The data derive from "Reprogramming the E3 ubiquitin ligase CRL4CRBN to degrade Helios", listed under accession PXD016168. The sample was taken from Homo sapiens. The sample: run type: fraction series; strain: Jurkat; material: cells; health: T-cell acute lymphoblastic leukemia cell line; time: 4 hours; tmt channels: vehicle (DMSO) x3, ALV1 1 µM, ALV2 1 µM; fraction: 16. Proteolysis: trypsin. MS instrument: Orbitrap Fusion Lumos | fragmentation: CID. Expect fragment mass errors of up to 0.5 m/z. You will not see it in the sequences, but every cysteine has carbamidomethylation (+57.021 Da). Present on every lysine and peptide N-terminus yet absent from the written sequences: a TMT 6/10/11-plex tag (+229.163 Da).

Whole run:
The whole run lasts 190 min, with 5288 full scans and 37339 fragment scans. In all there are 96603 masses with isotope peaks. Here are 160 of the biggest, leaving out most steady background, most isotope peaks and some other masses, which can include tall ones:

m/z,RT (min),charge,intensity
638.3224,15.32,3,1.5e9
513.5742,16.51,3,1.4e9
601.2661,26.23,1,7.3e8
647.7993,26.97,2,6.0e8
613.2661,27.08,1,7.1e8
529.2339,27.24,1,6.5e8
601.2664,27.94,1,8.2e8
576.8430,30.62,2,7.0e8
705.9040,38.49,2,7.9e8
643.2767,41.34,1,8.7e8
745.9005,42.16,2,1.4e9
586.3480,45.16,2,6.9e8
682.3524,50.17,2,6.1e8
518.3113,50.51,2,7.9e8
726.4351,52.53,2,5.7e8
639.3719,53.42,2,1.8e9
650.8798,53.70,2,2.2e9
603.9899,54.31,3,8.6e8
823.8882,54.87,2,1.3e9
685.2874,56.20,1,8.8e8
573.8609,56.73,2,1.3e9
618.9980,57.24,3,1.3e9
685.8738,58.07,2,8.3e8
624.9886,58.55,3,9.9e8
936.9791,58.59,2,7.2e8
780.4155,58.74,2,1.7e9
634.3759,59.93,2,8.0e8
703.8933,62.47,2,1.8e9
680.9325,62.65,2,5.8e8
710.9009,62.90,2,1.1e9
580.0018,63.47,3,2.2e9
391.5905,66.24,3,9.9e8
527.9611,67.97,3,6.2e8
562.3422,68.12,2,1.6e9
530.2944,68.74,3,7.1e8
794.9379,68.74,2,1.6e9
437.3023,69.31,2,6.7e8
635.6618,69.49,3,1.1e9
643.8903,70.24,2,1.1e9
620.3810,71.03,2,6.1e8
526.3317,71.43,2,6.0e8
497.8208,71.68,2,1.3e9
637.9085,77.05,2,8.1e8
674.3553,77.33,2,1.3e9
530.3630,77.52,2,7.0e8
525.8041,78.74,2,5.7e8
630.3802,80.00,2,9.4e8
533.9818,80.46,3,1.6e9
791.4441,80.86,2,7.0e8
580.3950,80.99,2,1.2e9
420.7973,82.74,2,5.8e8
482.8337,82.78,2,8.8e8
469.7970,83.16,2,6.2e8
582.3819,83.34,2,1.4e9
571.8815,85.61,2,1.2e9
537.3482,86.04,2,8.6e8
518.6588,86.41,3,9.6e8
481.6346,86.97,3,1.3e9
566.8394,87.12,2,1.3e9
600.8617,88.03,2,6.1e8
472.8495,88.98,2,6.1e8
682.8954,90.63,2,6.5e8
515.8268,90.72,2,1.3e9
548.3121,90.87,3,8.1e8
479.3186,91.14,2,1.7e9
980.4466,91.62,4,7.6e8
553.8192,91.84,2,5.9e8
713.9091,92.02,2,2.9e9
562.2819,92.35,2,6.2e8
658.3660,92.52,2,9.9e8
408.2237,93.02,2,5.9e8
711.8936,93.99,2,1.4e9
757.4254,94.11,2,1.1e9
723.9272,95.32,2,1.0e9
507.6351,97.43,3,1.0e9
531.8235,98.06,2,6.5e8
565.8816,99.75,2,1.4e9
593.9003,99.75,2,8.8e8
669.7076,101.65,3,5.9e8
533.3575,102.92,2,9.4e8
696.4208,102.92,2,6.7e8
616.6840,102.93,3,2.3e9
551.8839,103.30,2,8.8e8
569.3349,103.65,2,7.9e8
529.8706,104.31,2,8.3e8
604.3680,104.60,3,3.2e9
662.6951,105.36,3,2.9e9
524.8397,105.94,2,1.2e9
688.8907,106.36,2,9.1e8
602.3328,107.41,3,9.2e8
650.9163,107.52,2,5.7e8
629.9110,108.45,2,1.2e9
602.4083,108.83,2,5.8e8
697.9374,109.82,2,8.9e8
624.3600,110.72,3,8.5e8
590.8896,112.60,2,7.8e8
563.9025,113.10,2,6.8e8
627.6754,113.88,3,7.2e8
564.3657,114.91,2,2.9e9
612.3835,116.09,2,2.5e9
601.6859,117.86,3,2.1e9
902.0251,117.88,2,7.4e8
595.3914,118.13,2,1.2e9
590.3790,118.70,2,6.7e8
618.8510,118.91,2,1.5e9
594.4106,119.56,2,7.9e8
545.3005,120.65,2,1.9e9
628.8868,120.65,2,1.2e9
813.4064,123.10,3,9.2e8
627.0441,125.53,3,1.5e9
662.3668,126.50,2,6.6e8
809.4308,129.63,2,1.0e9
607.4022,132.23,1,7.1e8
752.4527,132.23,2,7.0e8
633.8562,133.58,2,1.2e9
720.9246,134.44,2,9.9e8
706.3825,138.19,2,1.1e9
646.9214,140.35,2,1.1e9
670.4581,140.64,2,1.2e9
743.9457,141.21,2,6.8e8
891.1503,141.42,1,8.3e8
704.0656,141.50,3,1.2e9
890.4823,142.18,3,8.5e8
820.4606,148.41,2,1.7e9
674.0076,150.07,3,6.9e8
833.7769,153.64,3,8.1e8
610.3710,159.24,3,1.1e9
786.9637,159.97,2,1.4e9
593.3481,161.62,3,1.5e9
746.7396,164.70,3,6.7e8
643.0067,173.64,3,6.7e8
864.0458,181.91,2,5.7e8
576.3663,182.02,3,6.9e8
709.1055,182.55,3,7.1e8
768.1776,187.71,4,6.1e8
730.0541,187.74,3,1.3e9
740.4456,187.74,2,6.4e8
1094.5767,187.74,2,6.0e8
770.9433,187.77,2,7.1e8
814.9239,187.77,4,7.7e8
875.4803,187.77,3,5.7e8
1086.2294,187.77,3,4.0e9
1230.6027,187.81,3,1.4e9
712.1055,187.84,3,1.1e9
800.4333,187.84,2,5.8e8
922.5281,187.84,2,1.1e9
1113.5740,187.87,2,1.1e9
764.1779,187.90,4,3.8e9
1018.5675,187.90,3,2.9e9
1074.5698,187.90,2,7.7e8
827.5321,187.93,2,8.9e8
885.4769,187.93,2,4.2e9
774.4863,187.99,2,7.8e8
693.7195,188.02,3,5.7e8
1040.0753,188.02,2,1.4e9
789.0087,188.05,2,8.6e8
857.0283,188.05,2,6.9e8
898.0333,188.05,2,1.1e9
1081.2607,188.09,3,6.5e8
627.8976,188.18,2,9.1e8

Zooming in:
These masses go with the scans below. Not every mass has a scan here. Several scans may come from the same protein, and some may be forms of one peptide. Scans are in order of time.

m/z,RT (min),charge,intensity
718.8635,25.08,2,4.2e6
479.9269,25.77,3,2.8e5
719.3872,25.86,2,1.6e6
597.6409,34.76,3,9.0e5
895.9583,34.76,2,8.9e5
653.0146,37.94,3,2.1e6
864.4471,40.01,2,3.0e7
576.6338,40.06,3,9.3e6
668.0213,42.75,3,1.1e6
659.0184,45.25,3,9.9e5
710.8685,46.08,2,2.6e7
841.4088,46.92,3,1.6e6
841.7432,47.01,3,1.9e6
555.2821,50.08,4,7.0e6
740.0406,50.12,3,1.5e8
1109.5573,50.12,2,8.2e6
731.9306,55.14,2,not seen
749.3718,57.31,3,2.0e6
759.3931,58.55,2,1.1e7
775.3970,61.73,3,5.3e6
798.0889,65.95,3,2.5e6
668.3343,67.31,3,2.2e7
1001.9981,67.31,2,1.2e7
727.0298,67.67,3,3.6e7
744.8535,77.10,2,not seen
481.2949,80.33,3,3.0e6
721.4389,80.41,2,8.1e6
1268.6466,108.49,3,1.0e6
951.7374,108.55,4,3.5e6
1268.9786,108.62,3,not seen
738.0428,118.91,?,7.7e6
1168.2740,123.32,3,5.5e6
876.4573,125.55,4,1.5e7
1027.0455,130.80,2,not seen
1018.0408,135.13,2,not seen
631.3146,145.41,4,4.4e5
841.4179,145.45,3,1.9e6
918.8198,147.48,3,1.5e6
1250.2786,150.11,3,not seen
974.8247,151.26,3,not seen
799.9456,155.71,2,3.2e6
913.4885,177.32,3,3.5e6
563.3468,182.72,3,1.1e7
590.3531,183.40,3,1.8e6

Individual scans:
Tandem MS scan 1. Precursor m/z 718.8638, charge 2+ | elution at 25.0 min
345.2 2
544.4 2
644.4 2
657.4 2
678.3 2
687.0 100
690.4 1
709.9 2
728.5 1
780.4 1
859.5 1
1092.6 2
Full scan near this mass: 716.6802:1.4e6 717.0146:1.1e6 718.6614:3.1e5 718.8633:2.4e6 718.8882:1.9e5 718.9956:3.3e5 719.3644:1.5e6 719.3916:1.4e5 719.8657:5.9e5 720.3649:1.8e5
Best hit: DAQIAMM(+15.99)QQR
How sure: medium, 80%
Not ruled out: DAQIAM(+15.99)MQQR [very low, 5%]
Protein: Nuclear mitotic apparatus protein 1 (NUMA1, Q14980)
Fragment assignments, taking the likeliest candidate: b(1) = 345.2 | b(3) = 544.4 | b(4) = 657.4 | parent-H2O++ = 709.9 | b(5) = 728.5 | b(6) = 859.5

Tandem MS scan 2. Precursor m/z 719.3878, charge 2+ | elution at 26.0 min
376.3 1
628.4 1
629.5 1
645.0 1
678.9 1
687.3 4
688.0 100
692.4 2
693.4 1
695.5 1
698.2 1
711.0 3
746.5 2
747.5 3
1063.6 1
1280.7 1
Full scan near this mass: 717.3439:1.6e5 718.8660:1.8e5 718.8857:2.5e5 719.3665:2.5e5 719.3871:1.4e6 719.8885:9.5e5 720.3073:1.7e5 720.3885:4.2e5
Best hit: AEM(+15.99)DEQIK
How sure: fairly high, 90%
Not ruled out: none found
Protein: Golgin subfamily A member 4 (GOLGA4, Q13439)
Fragment assignments: y(1) = 376.3 | b(4) = 692.4

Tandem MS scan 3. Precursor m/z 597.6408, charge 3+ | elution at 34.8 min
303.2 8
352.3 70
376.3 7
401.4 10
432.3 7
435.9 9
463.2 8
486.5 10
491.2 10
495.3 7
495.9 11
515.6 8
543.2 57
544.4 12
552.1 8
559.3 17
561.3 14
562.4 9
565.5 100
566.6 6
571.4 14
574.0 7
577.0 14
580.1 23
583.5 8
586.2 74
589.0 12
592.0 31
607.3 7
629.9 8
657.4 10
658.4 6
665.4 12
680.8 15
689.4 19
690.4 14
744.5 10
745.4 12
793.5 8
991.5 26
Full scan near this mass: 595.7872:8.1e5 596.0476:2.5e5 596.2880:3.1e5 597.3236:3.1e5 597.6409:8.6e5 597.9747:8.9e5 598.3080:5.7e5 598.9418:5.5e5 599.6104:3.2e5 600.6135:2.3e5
Best hit: ENALSSGTLQEEQR
How sure: high, 99%
Not ruled out: none found
Protein: A-kinase anchor protein 13 (AKAP13, Q12802)
Fragment assignments: y(2) = 303.2 | y(3) = 432.3 | b(7)-H2O++ = 435.9 | b(8)-H2O++ = 486.5 | b(8)++ = 495.3 | b(9)-H2O++ = 543.2 | b(9)++ = 552.1 | y(4) = 561.3 | parent-H2O+++ = 592.0 | b(4) = 657.4 | b(11)++ = 680.8 | y(5) = 689.4 | b(5) = 744.5

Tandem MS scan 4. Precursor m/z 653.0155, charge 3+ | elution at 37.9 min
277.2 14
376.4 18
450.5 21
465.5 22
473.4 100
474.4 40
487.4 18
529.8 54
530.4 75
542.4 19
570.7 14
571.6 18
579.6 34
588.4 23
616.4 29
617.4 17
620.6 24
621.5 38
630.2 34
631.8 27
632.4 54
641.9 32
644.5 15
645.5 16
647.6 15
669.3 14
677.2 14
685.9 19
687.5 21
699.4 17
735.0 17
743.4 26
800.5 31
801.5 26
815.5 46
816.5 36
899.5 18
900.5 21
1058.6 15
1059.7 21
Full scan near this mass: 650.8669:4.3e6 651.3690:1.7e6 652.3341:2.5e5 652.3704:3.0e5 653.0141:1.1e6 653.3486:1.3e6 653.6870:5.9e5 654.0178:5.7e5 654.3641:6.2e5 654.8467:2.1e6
Best hit: SAVEAQNEVTEN(-17.03)PK
How sure: medium, 70%
Not ruled out: none found
Protein: Leucine-rich repeat flightless-interacting protein 1 (LRRFIP1, Q32MZ4), if the peptide is right
Fragment assignments: y(1) = 376.4 | y(6)++ = 450.5 | b(7)++ = 465.5 | y(2) = 473.4 | y(2) iso1 = 474.4 | b(3) = 487.4 | b(8)++ = 529.8 | b(9)++ = 579.6 | a(4) = 588.4 | b(4) = 616.4 | b(10)++ = 630.2 | b(5)-H2O = 669.3 | b(5) = 687.5 | y(4) = 699.4 | y(5) = 800.5 | b(6) = 815.5 | y(6) = 899.5 | b(8) = 1058.6

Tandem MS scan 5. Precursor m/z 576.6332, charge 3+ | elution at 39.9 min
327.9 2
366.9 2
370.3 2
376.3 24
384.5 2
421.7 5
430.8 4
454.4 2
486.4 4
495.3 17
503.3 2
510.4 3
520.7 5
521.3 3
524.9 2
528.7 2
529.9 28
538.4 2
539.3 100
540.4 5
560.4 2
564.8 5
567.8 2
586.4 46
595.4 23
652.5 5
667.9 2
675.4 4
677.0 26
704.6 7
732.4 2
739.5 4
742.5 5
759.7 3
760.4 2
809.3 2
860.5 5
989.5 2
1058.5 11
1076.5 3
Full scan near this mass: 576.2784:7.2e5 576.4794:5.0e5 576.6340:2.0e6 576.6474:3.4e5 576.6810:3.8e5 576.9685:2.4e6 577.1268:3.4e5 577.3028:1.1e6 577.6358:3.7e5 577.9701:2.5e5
Best hit: DTGGDGQESLYK
How sure: high, 99%
Not ruled out: none found
Protein: Rab GTPase-activating protein 1-like (RABGAP1L, Q5R372)
Fragment assignments: b(6)++ = 366.9 | y(1) = 376.3 | b(7)++ = 430.8 | b(8)++ = 495.3 | b(3) = 503.3 | y(2)-H2O = 521.3 | b(9)-H2O++ = 529.9 | y(2) = 539.3 | y(2) iso1 = 540.4 | b(4) = 560.4 | b(10)-H2O++ = 586.4 | b(10)++ = 595.4 | y(3) = 652.5 | b(5) = 675.4 | b(11)++ = 677.0 | b(6) = 732.4 | y(4) = 739.5 | b(7) = 860.5 | b(8) = 989.5 | b(9)-H2O = 1058.5 | b(9) = 1076.5

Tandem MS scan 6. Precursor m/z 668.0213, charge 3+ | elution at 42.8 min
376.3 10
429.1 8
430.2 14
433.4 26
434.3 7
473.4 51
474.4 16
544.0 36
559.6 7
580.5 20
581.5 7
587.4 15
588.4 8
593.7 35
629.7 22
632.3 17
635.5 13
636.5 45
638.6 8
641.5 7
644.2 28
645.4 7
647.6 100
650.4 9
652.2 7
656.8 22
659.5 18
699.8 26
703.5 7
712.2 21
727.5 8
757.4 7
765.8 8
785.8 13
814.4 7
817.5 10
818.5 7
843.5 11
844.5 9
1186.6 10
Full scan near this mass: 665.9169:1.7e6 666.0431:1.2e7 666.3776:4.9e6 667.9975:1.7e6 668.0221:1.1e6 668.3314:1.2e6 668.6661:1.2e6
Best hit: S(+27.99)AVEAQNEVTENPK
How sure: very low, 35%
Not ruled out: none found
Protein: Leucine-rich repeat flightless-interacting protein 1 (LRRFIP1, Q32MZ4), if the peptide is right
Fragment assignments: y(1) = 376.3 | y(2) = 473.4 | y(2) iso1 = 474.4 | b(8)++ = 544.0 | y(8)++ = 580.5 | y(3) = 587.4 | y(3) iso1 = 588.4 | b(9)++ = 593.7 | b(10)++ or y(9)++ = 644.2 | b(12)++ = 765.8 | y(5) = 817.5 | b(6) = 843.5

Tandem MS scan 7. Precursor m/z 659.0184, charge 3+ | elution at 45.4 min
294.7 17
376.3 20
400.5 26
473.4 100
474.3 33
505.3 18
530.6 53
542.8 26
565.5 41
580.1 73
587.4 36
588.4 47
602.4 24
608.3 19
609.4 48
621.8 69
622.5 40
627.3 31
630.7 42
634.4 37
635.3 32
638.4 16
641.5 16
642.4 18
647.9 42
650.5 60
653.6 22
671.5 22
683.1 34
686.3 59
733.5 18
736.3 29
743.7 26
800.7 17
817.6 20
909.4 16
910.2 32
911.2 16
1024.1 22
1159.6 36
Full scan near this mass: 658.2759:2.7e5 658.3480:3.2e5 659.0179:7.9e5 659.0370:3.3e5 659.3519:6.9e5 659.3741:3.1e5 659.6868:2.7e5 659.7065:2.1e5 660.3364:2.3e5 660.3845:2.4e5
Best hit: SAVEAQN(+0.98)EVTENPK
How sure: low, 45%
Not ruled out: SAVEAQ(+0.98)NEVTENPK [very low, 10%]
Protein: Leucine-rich repeat flightless-interacting protein 1 (LRRFIP1, Q32MZ4), if the peptide is right
Fragment assignments, taking the likeliest candidate: y(1) = 376.3 | y(2) = 473.4 | y(2) iso1 = 474.3 | b(8)++ = 530.6 | b(9)++ = 580.1 | y(3) = 587.4 | b(10)++ = 630.7 | y(10)-H2O++ = 671.5 | b(13)++ = 800.7 | y(5) = 817.6

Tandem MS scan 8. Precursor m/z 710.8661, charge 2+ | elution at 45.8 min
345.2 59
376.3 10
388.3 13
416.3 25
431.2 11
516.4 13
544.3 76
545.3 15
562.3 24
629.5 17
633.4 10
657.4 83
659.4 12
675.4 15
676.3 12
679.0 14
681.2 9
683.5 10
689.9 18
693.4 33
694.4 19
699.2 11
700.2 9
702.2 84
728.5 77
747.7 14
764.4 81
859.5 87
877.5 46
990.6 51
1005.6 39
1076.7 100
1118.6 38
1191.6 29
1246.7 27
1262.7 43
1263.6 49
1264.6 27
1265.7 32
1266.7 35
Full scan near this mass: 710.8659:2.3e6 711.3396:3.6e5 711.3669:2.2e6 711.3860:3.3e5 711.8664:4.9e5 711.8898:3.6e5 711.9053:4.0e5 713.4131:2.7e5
Best hit: DAQIAMMQQR
How sure: high, 99%
Not ruled out: none found
Protein: Nuclear mitotic apparatus protein 1 (NUMA1, Q14980)
Fragment assignments: b(1) = 345.2 | a(2) = 388.3 | b(2) = 416.3 | y(3) = 431.2 | a(3) = 516.4 | b(3) = 544.3 | y(4) = 562.3 | a(4) = 629.5 | b(4) = 657.4 | y(5)-H2O = 675.4 | y(5) = 693.4 | y(5) iso1 = 694.4 | parent-H2O++ = 702.2 | b(5) = 728.5 | y(6) = 764.4 | b(6) = 859.5 | y(7) = 877.5 | b(7) = 990.6 | y(8) = 1005.6 | y(9) = 1076.7 | b(8) = 1118.6 | b(9) = 1246.7

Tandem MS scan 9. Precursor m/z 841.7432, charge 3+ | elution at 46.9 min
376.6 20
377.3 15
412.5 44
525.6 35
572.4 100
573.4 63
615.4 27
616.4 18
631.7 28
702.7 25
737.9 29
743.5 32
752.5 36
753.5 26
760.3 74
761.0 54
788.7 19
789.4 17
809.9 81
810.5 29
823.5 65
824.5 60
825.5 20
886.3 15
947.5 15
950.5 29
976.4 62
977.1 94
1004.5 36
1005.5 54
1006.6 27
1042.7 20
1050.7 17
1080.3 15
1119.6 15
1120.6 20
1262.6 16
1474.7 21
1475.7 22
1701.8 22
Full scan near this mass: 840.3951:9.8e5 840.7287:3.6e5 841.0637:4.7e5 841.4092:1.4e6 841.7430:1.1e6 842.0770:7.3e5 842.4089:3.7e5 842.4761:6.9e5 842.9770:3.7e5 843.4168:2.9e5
Best hit: SGLQHAPEPDAADGPYDPNSVR isolated at M+1
How sure: fairly high, 85%
Not ruled out: none found
Protein: Mothers against decapentaplegic homolog 6 (SMAD6, O43541)
Fragment assignments: b(6)++ = 412.5 | b(8)++ = 525.6 | y(5) = 572.4 | b(4) = 615.4 | y(12)++ or b(10)++ = 631.7 | b(12)++ = 702.7 | b(5) = 752.5 | b(13)++ = 760.3 | b(14)++ = 788.7 | b(6) = 823.5 | y(17)++ = 886.3 | y(8) = 947.5 | b(17)++ = 976.4 | y(9) = 1004.5 | y(10) = 1119.6

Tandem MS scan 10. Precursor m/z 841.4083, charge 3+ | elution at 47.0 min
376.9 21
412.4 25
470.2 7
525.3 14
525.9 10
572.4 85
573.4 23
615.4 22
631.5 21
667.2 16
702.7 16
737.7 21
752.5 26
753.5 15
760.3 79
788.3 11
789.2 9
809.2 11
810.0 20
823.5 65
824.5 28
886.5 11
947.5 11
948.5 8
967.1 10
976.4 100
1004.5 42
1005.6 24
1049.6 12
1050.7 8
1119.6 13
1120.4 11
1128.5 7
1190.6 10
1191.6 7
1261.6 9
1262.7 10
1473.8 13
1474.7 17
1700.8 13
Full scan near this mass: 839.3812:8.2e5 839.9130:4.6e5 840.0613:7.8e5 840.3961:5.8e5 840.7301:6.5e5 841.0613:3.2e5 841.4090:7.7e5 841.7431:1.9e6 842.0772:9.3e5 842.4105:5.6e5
Best hit: SGLQHAPEPDAADGPYDPNSVR
How sure: high, 99%
Not ruled out: none found
Protein: Mothers against decapentaplegic homolog 6 (SMAD6, O43541)
Fragment assignments: b(5)++ = 376.9 | b(6)++ = 412.4 | b(8)++ = 525.3 | y(5) = 572.4 | y(5) iso1 = 573.4 | b(4) = 615.4 | y(12)++ or b(10)++ = 631.5 | b(11)++ = 667.2 | b(12)++ = 702.7 | y(14)++ = 737.7 | b(5) = 752.5 | b(5) iso1 = 753.5 | b(13)++ = 760.3 | b(14)++ = 788.3 | b(6) = 823.5 | b(6) iso1 = 824.5 | y(8) = 947.5 | y(8) iso1 = 948.5 | b(17)-H2O++ = 967.1 | b(17)++ = 976.4 | y(9) = 1004.5 | y(9) iso1 = 1005.6 | b(8) = 1049.6 | b(8) iso1 = 1050.7 | y(10) = 1119.6 | y(10) iso1 = 1120.4 | b(9)-H2O = 1128.5 | y(11) = 1190.6 | y(11) iso1 = 1191.6 | y(12) or b(10) = 1261.6 | y(14) = 1473.8

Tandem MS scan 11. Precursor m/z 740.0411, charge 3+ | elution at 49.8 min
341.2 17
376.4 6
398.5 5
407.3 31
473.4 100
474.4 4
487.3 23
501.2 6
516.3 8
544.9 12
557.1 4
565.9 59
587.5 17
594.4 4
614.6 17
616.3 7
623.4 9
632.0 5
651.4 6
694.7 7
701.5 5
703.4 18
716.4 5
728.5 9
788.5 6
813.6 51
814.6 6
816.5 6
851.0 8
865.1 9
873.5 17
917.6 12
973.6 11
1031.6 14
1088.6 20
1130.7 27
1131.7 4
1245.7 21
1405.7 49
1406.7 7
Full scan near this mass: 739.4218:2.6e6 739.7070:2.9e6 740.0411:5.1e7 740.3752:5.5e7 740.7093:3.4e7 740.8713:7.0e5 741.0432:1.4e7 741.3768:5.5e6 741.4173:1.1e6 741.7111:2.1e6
Best hit: IAAESSENVDCPENPK
How sure: high, 99%
Not ruled out: none found
Protein: Leucine-rich repeat flightless-interacting protein 1 (LRRFIP1, Q32MZ4)
Fragment assignments: y(1) = 376.4 | y(5)++ = 407.3 | y(2) = 473.4 | y(2) iso1 = 474.4 | y(6)++ = 487.3 | b(8)++ = 516.3 | y(7)++ = 544.9 | b(9)++ = 565.9 | y(3) = 587.5 | y(8)++ = 594.4 | b(10)-H2O++ or b(4) = 614.6 | b(10)++ = 623.4 | y(9)++ = 651.4 | b(5) = 701.5 | b(11)++ = 703.4 | b(6) = 788.5 | y(5) = 813.6 | y(5) iso1 = 814.6 | b(13)++ = 816.5 | b(14)++ = 873.5 | b(7) = 917.6 | y(6) = 973.6 | b(8) = 1031.6 | y(7) = 1088.6 | b(9) = 1130.7 | b(9) iso1 = 1131.7 | b(10) = 1245.7 | b(11) = 1405.7 | b(11) iso1 = 1406.7

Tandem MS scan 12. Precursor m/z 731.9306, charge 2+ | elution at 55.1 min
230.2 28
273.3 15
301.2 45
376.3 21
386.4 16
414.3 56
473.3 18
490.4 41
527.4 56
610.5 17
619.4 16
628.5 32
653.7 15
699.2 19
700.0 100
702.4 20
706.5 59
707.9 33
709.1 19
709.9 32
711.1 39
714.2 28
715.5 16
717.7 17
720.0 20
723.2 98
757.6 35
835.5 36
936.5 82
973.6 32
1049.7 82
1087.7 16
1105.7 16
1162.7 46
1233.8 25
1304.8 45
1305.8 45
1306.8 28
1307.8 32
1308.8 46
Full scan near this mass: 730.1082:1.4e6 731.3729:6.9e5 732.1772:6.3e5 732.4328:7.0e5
Best hit: AILTESENK
How sure: high, 99%
Not ruled out: none found
Protein: Golgin subfamily A member 4 (GOLGA4, Q13439)
Fragment assignments: a(1) = 273.3 | b(1) = 301.2 | y(1) = 376.3 | a(2) = 386.4 | b(2) = 414.3 | y(2)-NH3 = 473.3 | y(2) = 490.4 | b(3) = 527.4 | b(4)-H2O = 610.5 | y(3) = 619.4 | b(4) = 628.5 | y(4) = 706.5 | parent-H2O++ = 723.2 | b(5) = 757.6 | y(5) = 835.5 | y(6) = 936.5 | b(7) = 973.6 | y(7) = 1049.7 | b(8) = 1087.7 | y(8) = 1162.7

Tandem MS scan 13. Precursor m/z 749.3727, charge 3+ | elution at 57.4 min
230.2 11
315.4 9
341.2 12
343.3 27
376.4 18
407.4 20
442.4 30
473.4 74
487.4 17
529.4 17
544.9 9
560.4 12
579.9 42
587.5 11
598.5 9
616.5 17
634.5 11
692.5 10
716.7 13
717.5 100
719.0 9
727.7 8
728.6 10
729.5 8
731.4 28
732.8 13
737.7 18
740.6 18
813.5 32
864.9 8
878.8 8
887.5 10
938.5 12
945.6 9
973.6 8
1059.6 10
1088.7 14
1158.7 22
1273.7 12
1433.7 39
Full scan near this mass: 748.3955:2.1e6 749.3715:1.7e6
Best hit: unidentified

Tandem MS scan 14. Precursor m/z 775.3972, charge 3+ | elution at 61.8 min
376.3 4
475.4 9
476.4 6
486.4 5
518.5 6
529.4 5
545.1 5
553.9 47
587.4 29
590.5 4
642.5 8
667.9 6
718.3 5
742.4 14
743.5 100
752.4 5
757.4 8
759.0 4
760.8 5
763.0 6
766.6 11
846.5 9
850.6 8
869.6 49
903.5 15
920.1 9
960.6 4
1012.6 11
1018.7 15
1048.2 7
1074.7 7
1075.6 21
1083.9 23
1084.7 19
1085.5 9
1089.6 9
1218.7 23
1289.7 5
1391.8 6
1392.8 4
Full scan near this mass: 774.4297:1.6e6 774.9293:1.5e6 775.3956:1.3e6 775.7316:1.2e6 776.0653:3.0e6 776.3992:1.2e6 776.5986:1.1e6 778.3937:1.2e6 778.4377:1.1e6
Best hit: AGGGDMQGWEAPAPQRPLTR
How sure: high, 99%
Not ruled out: none found
Protein: Ribonucleoprotein PTB-binding 1 (RAVER1, Q8IY67)
Fragment assignments: y(4) = 486.4 | y(9)++ = 518.5 | y(10)++ = 553.9 | b(5) = 587.4 | y(5) = 642.5 | b(7) = 846.5 | y(7)-NH3 = 850.6 | y(15)++ = 869.6 | b(8) = 903.5 | b(16)++ = 920.1 | y(19)++ = 1012.6 | y(9)-NH3 = 1018.7 | b(19)++ = 1075.6 | b(9) = 1089.6 | b(10) = 1218.7 | b(11) = 1289.7

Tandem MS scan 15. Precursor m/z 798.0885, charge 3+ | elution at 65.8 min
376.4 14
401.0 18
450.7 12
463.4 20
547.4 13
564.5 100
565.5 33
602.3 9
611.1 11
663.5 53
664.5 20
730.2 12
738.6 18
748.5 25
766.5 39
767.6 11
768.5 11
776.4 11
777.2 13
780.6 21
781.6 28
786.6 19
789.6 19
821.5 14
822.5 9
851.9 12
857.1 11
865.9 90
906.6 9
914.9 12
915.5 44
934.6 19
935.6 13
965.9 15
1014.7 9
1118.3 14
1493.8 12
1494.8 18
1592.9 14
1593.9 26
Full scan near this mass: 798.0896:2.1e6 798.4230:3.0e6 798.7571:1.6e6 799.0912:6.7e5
Best hit: FENSNIGTAGASDVHVTSK
How sure: high, 99%
Not ruled out: none found
Protein: A-kinase anchor protein 13 (AKAP13, Q12802)
Fragment assignments: y(1) = 376.4 | y(5)++ = 401.0 | y(6)++ = 450.7 | y(2) = 463.4 | y(3)-NH3 = 547.4 | y(3) = 564.5 | y(3) iso1 = 565.5 | b(10)++ = 611.1 | y(4) = 663.5 | y(4) iso1 = 664.5 | y(13)++ = 730.2 | b(13)-H2O++ = 738.6 | y(14)++ = 786.6 | b(5) = 821.5 | b(5) iso1 = 822.5 | b(16)++ = 914.9 | b(6) = 934.6 | b(6) iso1 = 935.6 | b(17)++ = 965.9 | y(7) = 1014.7 | b(13) = 1493.8 | b(14) = 1592.9

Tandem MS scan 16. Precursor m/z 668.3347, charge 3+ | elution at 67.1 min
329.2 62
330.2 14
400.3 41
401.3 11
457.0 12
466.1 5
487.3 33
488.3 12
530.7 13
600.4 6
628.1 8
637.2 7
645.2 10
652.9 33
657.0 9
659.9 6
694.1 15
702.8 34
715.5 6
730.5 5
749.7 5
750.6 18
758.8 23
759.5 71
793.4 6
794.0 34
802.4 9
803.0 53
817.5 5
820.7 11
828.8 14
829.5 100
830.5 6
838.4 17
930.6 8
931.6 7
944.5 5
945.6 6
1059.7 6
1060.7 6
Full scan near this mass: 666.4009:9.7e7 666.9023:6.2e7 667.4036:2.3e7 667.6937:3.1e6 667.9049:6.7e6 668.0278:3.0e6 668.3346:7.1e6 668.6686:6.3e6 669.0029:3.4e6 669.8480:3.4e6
Best hit: ALDSNSLENDDLSAPGR
How sure: high, 99%
Not ruled out: none found
Protein: Leucine-rich repeat flightless-interacting protein 1 (LRRFIP1, Q32MZ4)
Fragment assignments: y(3) = 329.2 | y(4) = 400.3 | y(4) iso1 = 401.3 | y(5) = 487.3 | y(5) iso1 = 488.3 | b(8)++ = 530.7 | y(6) = 600.4 | b(10)++ = 645.2 | b(11)++ = 702.8 | y(7) = 715.5 | b(5) = 730.5 | b(12)++ = 758.8 | b(13)-H2O++ = 793.4 | b(13)++ = 802.4 | b(6) = 817.5 | b(14)-H2O++ = 828.8 | b(14)++ = 838.4 | b(7) = 930.6 | y(9) = 944.5 | b(8) = 1059.7

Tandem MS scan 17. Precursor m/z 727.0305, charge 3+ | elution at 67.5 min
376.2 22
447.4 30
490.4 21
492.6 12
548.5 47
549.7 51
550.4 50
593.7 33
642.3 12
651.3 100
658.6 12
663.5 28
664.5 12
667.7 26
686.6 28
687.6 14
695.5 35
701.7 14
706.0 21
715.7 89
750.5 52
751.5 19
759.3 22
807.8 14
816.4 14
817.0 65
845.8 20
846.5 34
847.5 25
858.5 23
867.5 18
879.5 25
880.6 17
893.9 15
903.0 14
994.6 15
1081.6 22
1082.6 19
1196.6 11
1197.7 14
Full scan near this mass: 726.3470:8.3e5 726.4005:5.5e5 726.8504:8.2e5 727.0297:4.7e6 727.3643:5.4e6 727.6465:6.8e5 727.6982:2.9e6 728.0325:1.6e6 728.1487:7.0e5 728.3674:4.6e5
Best hit: LFPVCHDSDESDTAK
How sure: high, 99%
Not ruled out: none found
Protein: DNA (cytosine-5)-methyltransferase 3A (DNMT3A, Q9Y6K1)
Fragment assignments: y(2) = 447.4 | b(2) = 490.4 | b(6)++ = 492.6 | y(3) = 548.5 | b(7)++ = 549.7 | b(8)++ = 593.7 | b(9)++ = 651.3 | y(10)-H2O++ or a(4) = 658.6 | y(4) = 663.5 | y(4) iso1 = 664.5 | y(10)++ = 667.7 | b(4) = 686.6 | b(4) iso1 = 687.6 | b(10)++ = 715.7 | y(5) = 750.5 | y(5) iso1 = 751.5 | b(11)++ = 759.3 | b(12)++ = 816.4 | y(13)++ = 845.8 | b(5) = 846.5 | y(6) = 879.5 | y(6) iso1 = 880.6 | y(7) = 994.6 | y(8) = 1081.6 | y(8) iso1 = 1082.6 | y(9) = 1196.6

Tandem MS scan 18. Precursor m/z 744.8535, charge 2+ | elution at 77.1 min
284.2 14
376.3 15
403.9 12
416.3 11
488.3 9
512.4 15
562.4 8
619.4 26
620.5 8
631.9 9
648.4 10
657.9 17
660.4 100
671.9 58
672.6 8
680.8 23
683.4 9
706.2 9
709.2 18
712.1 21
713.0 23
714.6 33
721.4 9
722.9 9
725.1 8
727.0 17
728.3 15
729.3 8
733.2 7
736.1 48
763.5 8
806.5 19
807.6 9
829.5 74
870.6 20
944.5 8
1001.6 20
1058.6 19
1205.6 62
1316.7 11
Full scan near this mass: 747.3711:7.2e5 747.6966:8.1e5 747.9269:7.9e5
Best hit: ADEDPIMGFHQ
How sure: high, 99%
Not ruled out: none found
Protein: Nuclear transport factor 2 (NUTF2, P61970)
Fragment assignments: y(2) = 284.2 | b(2) = 416.3 | y(4) = 488.3 | y(5) = 619.4 | y(5) iso1 = 620.5 | b(4) = 660.4 | b(10)++ = 671.9 | parent-H2O++ = 736.1 | y(7) = 829.5 | b(6) = 870.6 | y(8) = 944.5 | b(7) = 1001.6 | b(8) = 1058.6 | b(9) = 1205.6

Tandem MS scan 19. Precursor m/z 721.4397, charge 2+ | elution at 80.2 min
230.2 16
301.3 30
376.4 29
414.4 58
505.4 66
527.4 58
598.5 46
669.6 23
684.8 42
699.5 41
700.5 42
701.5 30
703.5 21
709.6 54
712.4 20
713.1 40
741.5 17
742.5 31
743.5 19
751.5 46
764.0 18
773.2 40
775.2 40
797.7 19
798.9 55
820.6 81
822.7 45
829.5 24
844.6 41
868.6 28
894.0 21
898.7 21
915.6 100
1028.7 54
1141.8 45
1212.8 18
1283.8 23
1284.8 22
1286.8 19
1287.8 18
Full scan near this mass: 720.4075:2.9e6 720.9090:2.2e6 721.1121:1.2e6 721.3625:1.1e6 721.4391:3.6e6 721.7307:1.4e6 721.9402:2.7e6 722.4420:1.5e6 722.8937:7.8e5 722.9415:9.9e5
Best hit: ALIAAQATALNR
How sure: high, 99%
Not ruled out: none found
Protein: Ribonucleoprotein PTB-binding 1 (RAVER1, Q8IY67)
Fragment assignments: b(1) = 301.3 | b(2) = 414.4 | b(3) = 527.4 | b(4) = 598.5 | b(5) = 669.6 | parent-H2O++ = 712.4 | b(6) = 797.7 | y(8) = 844.6 | b(7) = 868.6 | y(9) = 915.6 | y(10) = 1028.7 | y(11) = 1141.8

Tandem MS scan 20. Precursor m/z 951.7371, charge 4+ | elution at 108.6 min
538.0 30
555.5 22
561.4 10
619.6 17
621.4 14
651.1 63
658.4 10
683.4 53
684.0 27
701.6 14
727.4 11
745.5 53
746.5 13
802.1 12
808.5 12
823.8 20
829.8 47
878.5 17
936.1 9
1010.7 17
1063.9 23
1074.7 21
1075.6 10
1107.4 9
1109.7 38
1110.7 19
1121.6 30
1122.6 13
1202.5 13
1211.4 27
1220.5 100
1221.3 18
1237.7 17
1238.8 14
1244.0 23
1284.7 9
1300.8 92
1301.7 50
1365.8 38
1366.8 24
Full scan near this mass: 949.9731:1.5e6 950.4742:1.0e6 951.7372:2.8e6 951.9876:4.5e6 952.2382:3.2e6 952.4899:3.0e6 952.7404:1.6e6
Best hit: VEEASPPAVQQPTDPASPTVATTPEPVGSDAGDK
How sure: fairly high, 90%
Not ruled out: none found
Protein: DNA (cytosine-5)-methyltransferase 3A (DNMT3A, Q9Y6K1)
Fragment assignments: y(9)++ = 538.0 | b(9)++ = 555.5 | y(4) = 619.6 | y(11)++ = 651.1 | b(4) = 658.4 | b(11)++ = 683.4 | y(12)++ = 701.6 | b(5)-H2O = 727.4 | b(5) = 745.5 | b(5) iso1 = 746.5 | y(7) = 878.5 | y(17)++ = 936.1 | b(8) = 1010.7 | y(20)++ = 1063.9 | y(9) = 1074.7 | y(9) iso1 = 1075.6 | b(20)-H2O++ = 1107.4 | b(9) = 1109.7 | b(9) iso1 = 1110.7 | b(22)++ = 1202.5 | y(23)-H2O++ = 1211.4 | y(23)++ = 1220.5 | b(10) = 1237.7 | b(10) iso1 = 1238.8 | b(23)-H2O++ = 1244.0 | y(11) = 1300.8 | y(11) iso1 = 1301.7 | b(11) or b(25)++ = 1365.8

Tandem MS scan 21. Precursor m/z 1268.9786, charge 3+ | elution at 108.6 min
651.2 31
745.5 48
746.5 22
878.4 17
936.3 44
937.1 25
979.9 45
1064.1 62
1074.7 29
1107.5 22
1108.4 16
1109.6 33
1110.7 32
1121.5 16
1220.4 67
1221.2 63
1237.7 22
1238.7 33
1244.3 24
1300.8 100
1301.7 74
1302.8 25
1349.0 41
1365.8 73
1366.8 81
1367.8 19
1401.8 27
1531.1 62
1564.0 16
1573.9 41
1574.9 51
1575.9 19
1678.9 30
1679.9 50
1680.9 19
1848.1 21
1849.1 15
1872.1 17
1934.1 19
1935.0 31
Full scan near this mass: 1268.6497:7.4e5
Best hit: VEEASPPAVQQPTDPASPTVATTPEPVGSDAGDK isolated at M+1
How sure: very low, 30%
Not ruled out: none found
Protein: DNA (cytosine-5)-methyltransferase 3A (DNMT3A, Q9Y6K1), if the peptide is right
Fragment assignments: y(11)++ = 651.2 | b(5) = 745.5 | b(5) iso1 = 746.5 | y(7) = 878.4 | y(17)++ = 936.3 | y(18)++ = 979.9 | y(9) = 1074.7 | b(9) = 1109.6 | y(21)++ = 1121.5 | y(23)++ = 1220.4 | b(10) = 1237.7 | y(11) = 1300.8 | y(11) iso1 = 1301.7 | b(11) or b(25)++ = 1365.8 | y(12) = 1401.8 | b(13) = 1564.0 | y(14) or y(30)++ = 1573.9 | b(14) = 1678.9 | b(17) = 1934.1

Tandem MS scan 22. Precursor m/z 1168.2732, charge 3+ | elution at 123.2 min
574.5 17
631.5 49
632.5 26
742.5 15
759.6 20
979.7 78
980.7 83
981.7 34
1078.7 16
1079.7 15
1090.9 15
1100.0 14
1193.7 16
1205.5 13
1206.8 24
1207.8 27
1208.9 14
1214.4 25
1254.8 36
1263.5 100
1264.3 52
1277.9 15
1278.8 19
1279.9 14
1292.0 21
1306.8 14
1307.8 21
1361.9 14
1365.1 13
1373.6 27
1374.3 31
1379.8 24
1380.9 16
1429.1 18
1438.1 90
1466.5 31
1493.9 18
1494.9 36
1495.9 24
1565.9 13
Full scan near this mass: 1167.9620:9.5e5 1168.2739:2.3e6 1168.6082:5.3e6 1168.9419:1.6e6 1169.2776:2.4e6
Best hit: HGIILNSEIATN(+0.98)GETSDTLNNVGYQGPTK
How sure: low, 40%
Not ruled out: HGIILNSEIATNGETSDTLNN(+0.98)VGYQGPTK [very low, 35%]; HGIILN(+0.98)SEIATNGETSDTLNNVGYQGPTK [very low, 5%]
Protein: Leucine-rich repeat flightless-interacting protein 1 (LRRFIP1, Q32MZ4), if the peptide is right
Fragment assignments, taking the likeliest candidate: y(3) = 574.5 | y(4) = 631.5 | y(5)-NH3 = 742.5 | y(5) = 759.6 | y(7) = 979.7 | y(8) = 1078.7 | y(21)++ = 1205.5 | b(9) = 1206.8 | b(10) = 1277.9 | y(10) = 1306.8 | b(11)-NH3 or y(24)-H2O++ = 1361.9 | b(12) = 1493.9

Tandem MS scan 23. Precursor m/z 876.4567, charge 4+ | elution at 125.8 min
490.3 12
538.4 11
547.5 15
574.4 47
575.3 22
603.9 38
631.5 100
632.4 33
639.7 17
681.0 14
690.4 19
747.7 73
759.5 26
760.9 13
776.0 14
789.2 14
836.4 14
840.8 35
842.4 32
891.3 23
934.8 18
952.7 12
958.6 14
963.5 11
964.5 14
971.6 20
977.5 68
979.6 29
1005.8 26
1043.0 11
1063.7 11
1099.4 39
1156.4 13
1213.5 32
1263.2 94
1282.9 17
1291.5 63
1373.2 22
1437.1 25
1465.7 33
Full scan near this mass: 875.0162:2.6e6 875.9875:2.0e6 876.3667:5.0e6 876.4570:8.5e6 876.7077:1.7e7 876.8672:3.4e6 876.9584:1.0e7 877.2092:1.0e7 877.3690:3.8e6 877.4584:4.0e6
Best hit: HGIILNSEIATN(+0.98)GETSDTLNNVGYQGPTK
How sure: low, 55%
Not ruled out: HGIILN(+0.98)SEIATNGETSDTLNNVGYQGPTK [very low, 10%]
Protein: Leucine-rich repeat flightless-interacting protein 1 (LRRFIP1, Q32MZ4), if the peptide is right
Fragment assignments, taking the likeliest candidate: y(7)++ = 490.3 | b(8)++ = 547.5 | y(3) = 574.4 | y(3) iso1 = 575.3 | b(9)++ = 603.9 | y(4) = 631.5 | y(4) iso1 = 632.4 | b(10)++ = 639.7 | b(12)++ = 747.7 | y(5) = 759.5 | y(12)++ = 760.9 | b(13)++ = 776.0 | b(14)++ = 840.8 | b(15)++ = 891.3 | b(16)++ = 934.8 | b(7) = 964.5 | y(7) = 979.6 | y(17)++ = 1005.8 | b(18)++ = 1043.0 | b(19)++ = 1099.4 | b(20)++ = 1156.4 | b(21)++ = 1213.5 | b(23)++ = 1291.5 | b(24)++ = 1373.2 | b(25)++ = 1437.1 | b(26)++ = 1465.7

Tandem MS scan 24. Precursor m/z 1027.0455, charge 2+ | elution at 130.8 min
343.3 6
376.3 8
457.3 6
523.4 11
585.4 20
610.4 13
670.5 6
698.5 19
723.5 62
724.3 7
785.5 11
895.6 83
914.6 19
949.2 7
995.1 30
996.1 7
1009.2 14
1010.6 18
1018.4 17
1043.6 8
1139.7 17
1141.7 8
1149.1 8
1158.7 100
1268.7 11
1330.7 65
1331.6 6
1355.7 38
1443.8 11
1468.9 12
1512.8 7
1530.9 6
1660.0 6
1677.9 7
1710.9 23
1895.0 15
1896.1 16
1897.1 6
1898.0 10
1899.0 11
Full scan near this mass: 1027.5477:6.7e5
Best hit: INQLSEEN(+0.98)GDLSFK
How sure: high, 99%
Not ruled out: none found
Protein: Nuclear mitotic apparatus protein 1 (NUMA1, Q14980)
Fragment assignments: b(1) = 343.3 | y(1) = 376.3 | b(2) = 457.3 | y(2) = 523.4 | b(3) = 585.4 | y(3) = 610.4 | a(4) = 670.5 | b(4) = 698.5 | y(4) = 723.5 | b(5) = 785.5 | y(6) = 895.6 | b(6) = 914.6 | y(7) = 1010.6 | parent-H2O++ = 1018.4 | b(7) = 1043.6 | y(8) = 1139.7 | b(8)-NH3 = 1141.7 | b(8) = 1158.7 | y(9) = 1268.7 | b(10) = 1330.7 | b(10) iso1 = 1331.6 | y(10) = 1355.7 | b(11) = 1443.8 | y(11) = 1468.9 | b(12)-H2O = 1512.8 | b(12) = 1530.9 | b(13)-H2O = 1660.0 | b(13) = 1677.9 | y(13) = 1710.9

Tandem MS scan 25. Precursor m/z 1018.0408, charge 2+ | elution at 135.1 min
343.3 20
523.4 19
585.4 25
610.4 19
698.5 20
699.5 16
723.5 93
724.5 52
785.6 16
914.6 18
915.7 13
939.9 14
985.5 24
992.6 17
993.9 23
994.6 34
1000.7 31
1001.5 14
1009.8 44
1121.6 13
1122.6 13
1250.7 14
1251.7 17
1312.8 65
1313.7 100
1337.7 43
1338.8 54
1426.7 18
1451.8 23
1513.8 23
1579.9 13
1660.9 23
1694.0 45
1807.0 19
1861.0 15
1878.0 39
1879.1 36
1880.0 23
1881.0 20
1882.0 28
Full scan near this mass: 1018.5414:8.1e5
Compared with scan 24, this peptide measures about 18.01 Da lighter. The peaks in common include scan 24's b(1), b(3), b(4), b(5), b(6), y(2), y(3) and y(4). Moved by the same mass: scan 24's b(10) to 1312.8, y(7) to 992.6, y(8) to 1121.6, y(9) to 1250.7, y(10) to 1337.7.
Best hit: INQLSEEN(-17.03)GDLSFK
How sure: medium, 70%
Not ruled out: none found
Protein: Nuclear mitotic apparatus protein 1 (NUMA1, Q14980), if the peptide is right
Fragment assignments: b(1) = 343.3 | y(2) = 523.4 | b(3) = 585.4 | y(3) = 610.4 | b(4) = 698.5 | y(4) = 723.5 | y(4) iso1 = 724.5 | b(5) = 785.6 | b(6) = 914.6 | b(6) iso1 = 915.7 | y(7) = 992.6 | y(8) = 1121.6 | b(8)-H2O = 1122.6 | y(9) = 1250.7 | b(10) = 1312.8 | y(10) = 1337.7

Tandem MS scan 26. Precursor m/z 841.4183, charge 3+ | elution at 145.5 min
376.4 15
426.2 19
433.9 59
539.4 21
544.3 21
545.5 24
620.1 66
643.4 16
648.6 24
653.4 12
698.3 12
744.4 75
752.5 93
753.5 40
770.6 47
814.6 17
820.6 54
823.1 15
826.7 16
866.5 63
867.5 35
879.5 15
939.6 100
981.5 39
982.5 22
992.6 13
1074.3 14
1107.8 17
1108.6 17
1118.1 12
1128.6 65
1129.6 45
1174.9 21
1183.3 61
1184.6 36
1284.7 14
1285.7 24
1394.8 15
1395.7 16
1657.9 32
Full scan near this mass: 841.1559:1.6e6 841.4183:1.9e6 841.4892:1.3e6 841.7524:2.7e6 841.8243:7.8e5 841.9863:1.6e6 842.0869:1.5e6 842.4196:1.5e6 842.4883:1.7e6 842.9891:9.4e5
Best hit: YIM(+15.99)VPSGNMGVFDPTEIHNR
How sure: high, 98%
Not ruled out: none found
Protein: Protein cornichon homolog 4 (CNIH4, Q9P003)
Fragment assignments: y(3) = 426.2 | y(7)++ = 433.9 | y(4) = 539.4 | b(9)++ = 620.1 | b(10)++ = 648.6 | b(3) = 653.4 | b(11)++ = 698.3 | b(4) = 752.5 | b(4) iso1 = 753.5 | y(7) = 866.5 | y(7) iso1 = 867.5 | y(8) = 981.5 | y(8) iso1 = 982.5 | b(16)++ = 992.6 | b(18)-H2O++ = 1108.6 | y(9) = 1128.6 | y(9) iso1 = 1129.6 | b(19)++ = 1174.9 | y(11) = 1284.7 | b(11) = 1394.8 | b(11) iso1 = 1395.7

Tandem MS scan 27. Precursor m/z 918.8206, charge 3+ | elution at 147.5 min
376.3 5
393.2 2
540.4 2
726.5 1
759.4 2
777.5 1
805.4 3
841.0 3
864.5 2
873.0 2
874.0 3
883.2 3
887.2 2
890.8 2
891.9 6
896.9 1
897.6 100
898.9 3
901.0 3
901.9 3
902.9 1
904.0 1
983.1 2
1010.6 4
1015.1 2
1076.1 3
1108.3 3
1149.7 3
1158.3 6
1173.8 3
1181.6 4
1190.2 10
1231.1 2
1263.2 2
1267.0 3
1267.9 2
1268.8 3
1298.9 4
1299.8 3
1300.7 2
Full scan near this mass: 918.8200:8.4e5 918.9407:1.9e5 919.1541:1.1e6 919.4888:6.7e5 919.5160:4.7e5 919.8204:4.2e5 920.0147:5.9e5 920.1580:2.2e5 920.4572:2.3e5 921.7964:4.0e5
Best hit: YFWGNLPGM(+15.99)NRPLASTVNDK
How sure: high, 99%
Not ruled out: none found
Protein: DNA (cytosine-5)-methyltransferase 3A (DNMT3A, Q9Y6K1)
Fragment assignments: y(1) = 376.3 | b(1) = 393.2 | y(5) = 805.4 | y(14)++ = 873.0 | b(5) = 897.6 | b(6) = 1010.6 | y(17)++ = 1015.1 | y(18)++ = 1108.3 | y(9) = 1173.8 | b(19)++ = 1190.2

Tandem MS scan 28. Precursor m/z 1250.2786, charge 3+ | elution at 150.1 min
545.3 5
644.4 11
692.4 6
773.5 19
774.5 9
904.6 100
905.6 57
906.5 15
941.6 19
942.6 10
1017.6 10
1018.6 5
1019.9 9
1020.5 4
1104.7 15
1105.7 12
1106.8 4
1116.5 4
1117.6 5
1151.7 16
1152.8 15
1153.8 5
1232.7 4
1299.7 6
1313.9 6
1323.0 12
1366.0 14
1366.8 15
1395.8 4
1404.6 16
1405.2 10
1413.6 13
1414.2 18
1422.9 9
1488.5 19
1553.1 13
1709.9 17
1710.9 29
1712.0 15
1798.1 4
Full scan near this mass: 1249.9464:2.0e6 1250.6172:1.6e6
Best hit: GEEVEPAPIVDSGTVSDQDSCLQSLPDCGVK isolated at M+2
How sure: fairly high, 90%
Not ruled out: none found
Protein: A-kinase anchor protein 13 (AKAP13, Q12802)
Fragment assignments: b(3) = 545.3 | b(4) = 644.4 | y(4) = 692.4 | b(5) = 773.5 | b(5) iso1 = 774.5 | y(6) = 904.6 | y(6) iso1 = 905.6 | b(7) = 941.6 | b(7) iso1 = 942.6 | y(7) = 1017.6 | y(7) iso1 = 1018.6 | y(16)++ = 1019.9 | y(8) = 1104.7 | y(8) iso1 = 1105.7 | b(9) = 1151.7 | b(24)++ = 1366.0 | b(15) = 1709.9

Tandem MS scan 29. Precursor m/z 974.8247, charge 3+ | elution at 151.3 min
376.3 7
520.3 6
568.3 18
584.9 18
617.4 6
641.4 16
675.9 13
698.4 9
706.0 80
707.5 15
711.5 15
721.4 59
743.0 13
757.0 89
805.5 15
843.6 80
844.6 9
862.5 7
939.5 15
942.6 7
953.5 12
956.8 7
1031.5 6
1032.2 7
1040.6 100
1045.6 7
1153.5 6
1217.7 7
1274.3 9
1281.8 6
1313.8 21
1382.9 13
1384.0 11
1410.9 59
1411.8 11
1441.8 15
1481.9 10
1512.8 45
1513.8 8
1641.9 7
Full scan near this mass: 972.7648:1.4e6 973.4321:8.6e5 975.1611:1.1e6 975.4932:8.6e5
Best hit: EEEGSEPPKAET(+79.97)QEGEPIAK
How sure: fairly high, 85%
Not ruled out: none found
Protein: Peptidyl-prolyl cis-trans isomerase E (PPIE, Q9UNP9)
Fragment assignments: y(1) = 376.3 | b(3) = 617.4 | y(9)++ = 641.4 | y(10)++ = 706.0 | b(9)++ or y(15)+++ = 721.4 | b(10)++ = 757.0 | y(6) = 843.6 | y(6) iso1 = 844.6 | a(6) = 862.5 | parent-H3PO4+++ = 942.6 | b(14)-H2O++ = 1031.5 | b(14)++ = 1040.6 | y(17)++ = 1153.5 | b(19)++ = 1274.3 | y(9) = 1281.8 | y(10) = 1410.9 | y(10) iso1 = 1411.8 | b(9) = 1441.8 | y(11) = 1481.9 | b(10) = 1512.8 | b(10) iso1 = 1513.8 | b(11) = 1641.9

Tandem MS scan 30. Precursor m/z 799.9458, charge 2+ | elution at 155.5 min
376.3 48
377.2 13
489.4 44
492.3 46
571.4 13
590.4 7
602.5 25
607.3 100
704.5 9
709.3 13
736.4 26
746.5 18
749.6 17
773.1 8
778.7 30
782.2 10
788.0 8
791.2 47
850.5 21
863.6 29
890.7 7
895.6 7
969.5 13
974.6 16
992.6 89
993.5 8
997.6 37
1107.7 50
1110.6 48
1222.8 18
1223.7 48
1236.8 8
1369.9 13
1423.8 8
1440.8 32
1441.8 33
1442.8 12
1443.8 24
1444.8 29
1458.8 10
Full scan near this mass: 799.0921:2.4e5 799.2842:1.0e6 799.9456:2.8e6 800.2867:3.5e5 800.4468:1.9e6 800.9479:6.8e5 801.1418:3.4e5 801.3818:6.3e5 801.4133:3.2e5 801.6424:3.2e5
Best hit: FDDENFILK
How sure: high, 99%
Not ruled out: none found
Protein: Peptidyl-prolyl cis-trans isomerase E (PPIE, Q9UNP9)
Fragment assignments: y(1) = 376.3 | y(2) = 489.4 | b(2) = 492.3 | b(3)-NH3 = 590.4 | y(3) = 602.5 | b(3) = 607.3 | b(4) = 736.4 | y(4) = 749.6 | parent-H2O++ = 791.2 | b(5) = 850.5 | y(5) = 863.6 | a(6) = 969.5 | y(6)-H2O = 974.6 | y(6) = 992.6 | y(6) iso1 = 993.5 | b(6) = 997.6 | y(7) = 1107.7 | b(7) = 1110.6 | y(8) = 1222.8 | b(8) = 1223.7

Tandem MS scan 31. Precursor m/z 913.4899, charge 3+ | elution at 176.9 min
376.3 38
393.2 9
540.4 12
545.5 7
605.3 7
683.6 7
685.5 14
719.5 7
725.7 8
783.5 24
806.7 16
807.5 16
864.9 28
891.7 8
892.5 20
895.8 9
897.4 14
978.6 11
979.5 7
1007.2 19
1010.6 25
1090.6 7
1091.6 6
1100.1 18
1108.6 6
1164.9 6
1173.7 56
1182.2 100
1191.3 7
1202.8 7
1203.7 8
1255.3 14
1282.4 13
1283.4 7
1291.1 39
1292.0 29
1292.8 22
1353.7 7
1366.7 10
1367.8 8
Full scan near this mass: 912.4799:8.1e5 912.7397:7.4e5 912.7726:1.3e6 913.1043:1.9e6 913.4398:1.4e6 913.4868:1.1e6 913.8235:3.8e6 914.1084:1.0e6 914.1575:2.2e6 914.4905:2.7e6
Against scan 27, the neutral mass is about 15.99 Da lighter. Recurring here: scan 27's b(1), b(5), b(6), y(1) and y(9). Shifted by that mass, divided by the ion's charge: scan 27's b(19)++ to 1182.2, y(14)++ to 864.9, y(17)++ to 1007.2, y(18)++ to 1100.1.
Best hit: YFWGNLPGMNRPLASTVNDK
How sure: high, 99%
Not ruled out: none found
Protein: DNA (cytosine-5)-methyltransferase 3A (DNMT3A, Q9Y6K1)
Fragment assignments: y(1) = 376.3 | b(1) = 393.2 | b(2) = 540.4 | y(3) = 605.3 | b(4) or b(11)++ = 783.5 | y(13)-H2O++ = 807.5 | y(14)++ = 864.9 | y(6) = 892.5 | b(5) = 897.4 | y(16)++ = 978.6 | y(17)++ = 1007.2 | b(6) = 1010.6 | b(7)-NH3 = 1090.6 | y(18)++ = 1100.1 | y(19)-H2O++ = 1164.9 | y(9) = 1173.7 | b(19)++ = 1182.2

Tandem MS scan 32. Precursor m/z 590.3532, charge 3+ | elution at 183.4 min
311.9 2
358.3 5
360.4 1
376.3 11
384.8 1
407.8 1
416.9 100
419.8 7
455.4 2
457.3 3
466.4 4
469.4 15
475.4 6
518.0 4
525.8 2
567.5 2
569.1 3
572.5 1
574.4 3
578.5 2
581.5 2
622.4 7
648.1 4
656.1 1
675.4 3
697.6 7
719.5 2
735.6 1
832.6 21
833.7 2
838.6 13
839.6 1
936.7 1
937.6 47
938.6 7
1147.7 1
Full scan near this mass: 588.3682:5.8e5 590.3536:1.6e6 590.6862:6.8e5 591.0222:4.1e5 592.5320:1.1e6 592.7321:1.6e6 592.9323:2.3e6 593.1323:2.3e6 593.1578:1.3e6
Best hit: QFLGYVPIM(+15.99)VK
How sure: high, 99%
Not ruled out: none found
Protein: DNA-directed RNA polymerase I subunit RPA2 (POLR1B, Q9H9Y6)
Fragment assignments: y(3)++ = 311.9 | y(1) = 376.3 | y(5)++ = 416.9 | b(5)++ = 419.8 | y(6)++ = 466.4 | b(6)++ = 469.4 | y(2) = 475.4 | b(7)++ = 518.0 | b(8)++ = 574.4 | y(3) = 622.4 | b(9)++ = 648.1 | b(4) = 675.4 | y(5) = 832.6 | y(5) iso1 = 833.7 | b(5) = 838.6 | b(5) iso1 = 839.6 | b(6) = 937.6 | b(6) iso1 = 938.6 | b(8) = 1147.7

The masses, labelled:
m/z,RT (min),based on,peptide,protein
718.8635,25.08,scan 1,DAQIAMM(+15.99)QQR (site uncertain),NUMA1
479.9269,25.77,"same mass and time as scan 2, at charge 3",AEM(+15.99)DEQIK,GOLGA4
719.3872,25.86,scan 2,AEM(+15.99)DEQIK,GOLGA4
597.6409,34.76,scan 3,ENALSSGTLQEEQR,AKAP13
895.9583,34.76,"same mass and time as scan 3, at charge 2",ENALSSGTLQEEQR,AKAP13
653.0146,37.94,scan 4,SAVEAQNEVTEN(-17.03)PK (uncertain),"LRRFIP1, if the peptide is right"
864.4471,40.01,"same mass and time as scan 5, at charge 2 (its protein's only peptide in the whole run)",DTGGDGQESLYK,RABGAP1L (rests on one peptide)
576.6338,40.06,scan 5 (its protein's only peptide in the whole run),DTGGDGQESLYK,RABGAP1L (rests on one peptide)
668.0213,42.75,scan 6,S(+27.99)AVEAQNEVTENPK (only a guess),"LRRFIP1, if the peptide is right"
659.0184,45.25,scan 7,SAVEAQN(+0.98)EVTENPK (only a guess),"LRRFIP1, if the peptide is right"
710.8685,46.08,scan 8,DAQIAMMQQR,NUMA1
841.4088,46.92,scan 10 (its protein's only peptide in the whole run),SGLQHAPEPDAADGPYDPNSVR,SMAD6 (rests on one peptide)
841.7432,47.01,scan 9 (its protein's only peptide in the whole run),SGLQHAPEPDAADGPYDPNSVR isolated at M+1,SMAD6 (rests on one peptide)
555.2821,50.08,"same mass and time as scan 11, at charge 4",IAAESSENVDCPENPK,LRRFIP1
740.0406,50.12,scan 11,IAAESSENVDCPENPK,LRRFIP1
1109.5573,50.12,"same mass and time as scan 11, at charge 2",IAAESSENVDCPENPK,LRRFIP1
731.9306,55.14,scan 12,AILTESENK,GOLGA4
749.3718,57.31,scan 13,unlabelled,-
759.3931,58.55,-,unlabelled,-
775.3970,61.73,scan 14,AGGGDMQGWEAPAPQRPLTR,RAVER1
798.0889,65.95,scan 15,FENSNIGTAGASDVHVTSK,AKAP13
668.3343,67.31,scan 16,ALDSNSLENDDLSAPGR,LRRFIP1
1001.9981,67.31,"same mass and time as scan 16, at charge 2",ALDSNSLENDDLSAPGR,LRRFIP1
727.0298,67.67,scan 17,LFPVCHDSDESDTAK,DNMT3A
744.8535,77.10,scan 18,ADEDPIMGFHQ,NUTF2
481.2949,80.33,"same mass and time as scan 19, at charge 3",ALIAAQATALNR,RAVER1
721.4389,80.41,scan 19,ALIAAQATALNR,RAVER1
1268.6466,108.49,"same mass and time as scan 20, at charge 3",VEEASPPAVQQPTDPASPTVATTPEPVGSDAGDK,DNMT3A
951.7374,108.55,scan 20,VEEASPPAVQQPTDPASPTVATTPEPVGSDAGDK,DNMT3A
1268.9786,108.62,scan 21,VEEASPPAVQQPTDPASPTVATTPEPVGSDAGDK isolated at M+1 (only a guess),"DNMT3A, if the peptide is right"
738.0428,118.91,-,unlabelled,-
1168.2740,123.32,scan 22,HGIILNSEIATN(+0.98)GETSDTLNNVGYQGPTK (only a guess),"LRRFIP1, if the peptide is right"
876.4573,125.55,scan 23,HGIILNSEIATN(+0.98)GETSDTLNNVGYQGPTK (uncertain),"LRRFIP1, if the peptide is right"
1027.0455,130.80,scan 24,INQLSEEN(+0.98)GDLSFK,NUMA1
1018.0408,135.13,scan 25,INQLSEEN(-17.03)GDLSFK (uncertain),"NUMA1, if the peptide is right"
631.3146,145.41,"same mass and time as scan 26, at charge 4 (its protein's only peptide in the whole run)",YIM(+15.99)VPSGNMGVFDPTEIHNR,CNIH4 (rests on one peptide)
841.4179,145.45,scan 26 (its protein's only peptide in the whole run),YIM(+15.99)VPSGNMGVFDPTEIHNR,CNIH4 (rests on one peptide)
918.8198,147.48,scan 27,YFWGNLPGM(+15.99)NRPLASTVNDK,DNMT3A
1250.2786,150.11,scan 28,GEEVEPAPIVDSGTVSDQDSCLQSLPDCGVK isolated at M+2,AKAP13
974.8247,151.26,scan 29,EEEGSEPPKAET(+79.97)QEGEPIAK,PPIE
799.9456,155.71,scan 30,FDDENFILK,PPIE
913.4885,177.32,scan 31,YFWGNLPGMNRPLASTVNDK,DNMT3A
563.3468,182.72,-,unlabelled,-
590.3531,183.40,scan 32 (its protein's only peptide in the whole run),QFLGYVPIM(+15.99)VK,POLR1B (rests on one peptide)

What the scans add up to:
- Scans 1, 8 and 24: 2 peptides of Nuclear mitotic apparatus protein 1 (NUMA1, Q14980). These scans cover residues 248-257 and 313-326 of its 2115 residues. Scan 25 may belong here too.
- Scans 2 and 12: 2 peptides of Golgin subfamily A member 4 (GOLGA4, Q13439). These scans cover residues 435-442 and 546-554 of its 2230 residues.
- Scans 3, 15 and 28: 3 peptides of A-kinase anchor protein 13 (AKAP13, Q12802). These scans cover residues 380-410, 508-526 and 939-952 of its 2813 residues.
- Scans 11 and 16: 2 peptides of Leucine-rich repeat flightless-interacting protein 1 (LRRFIP1, Q32MZ4). These scans cover residues 634-649 and 763-779 of its 808 residues. Scans 4, 6, 7, 22 and 23 may belong here too.
- Scans 14 and 19: 2 peptides of Ribonucleoprotein PTB-binding 1 (RAVER1, Q8IY67). These scans cover residues 309-320 and 538-557 of its 606 residues.
- Scans 17, 20, 27 and 31: 3 peptides of DNA (cytosine-5)-methyltransferase 3A (DNMT3A, Q9Y6K1). These scans cover residues 239-272, 383-397 and 793-812 of its 912 residues. Scan 21 may belong here too.
- Scans 29 and 30: 2 peptides of Peptidyl-prolyl cis-trans isomerase E (PPIE, Q9UNP9). These scans cover residues 115-134 and 219-227 of its 301 residues.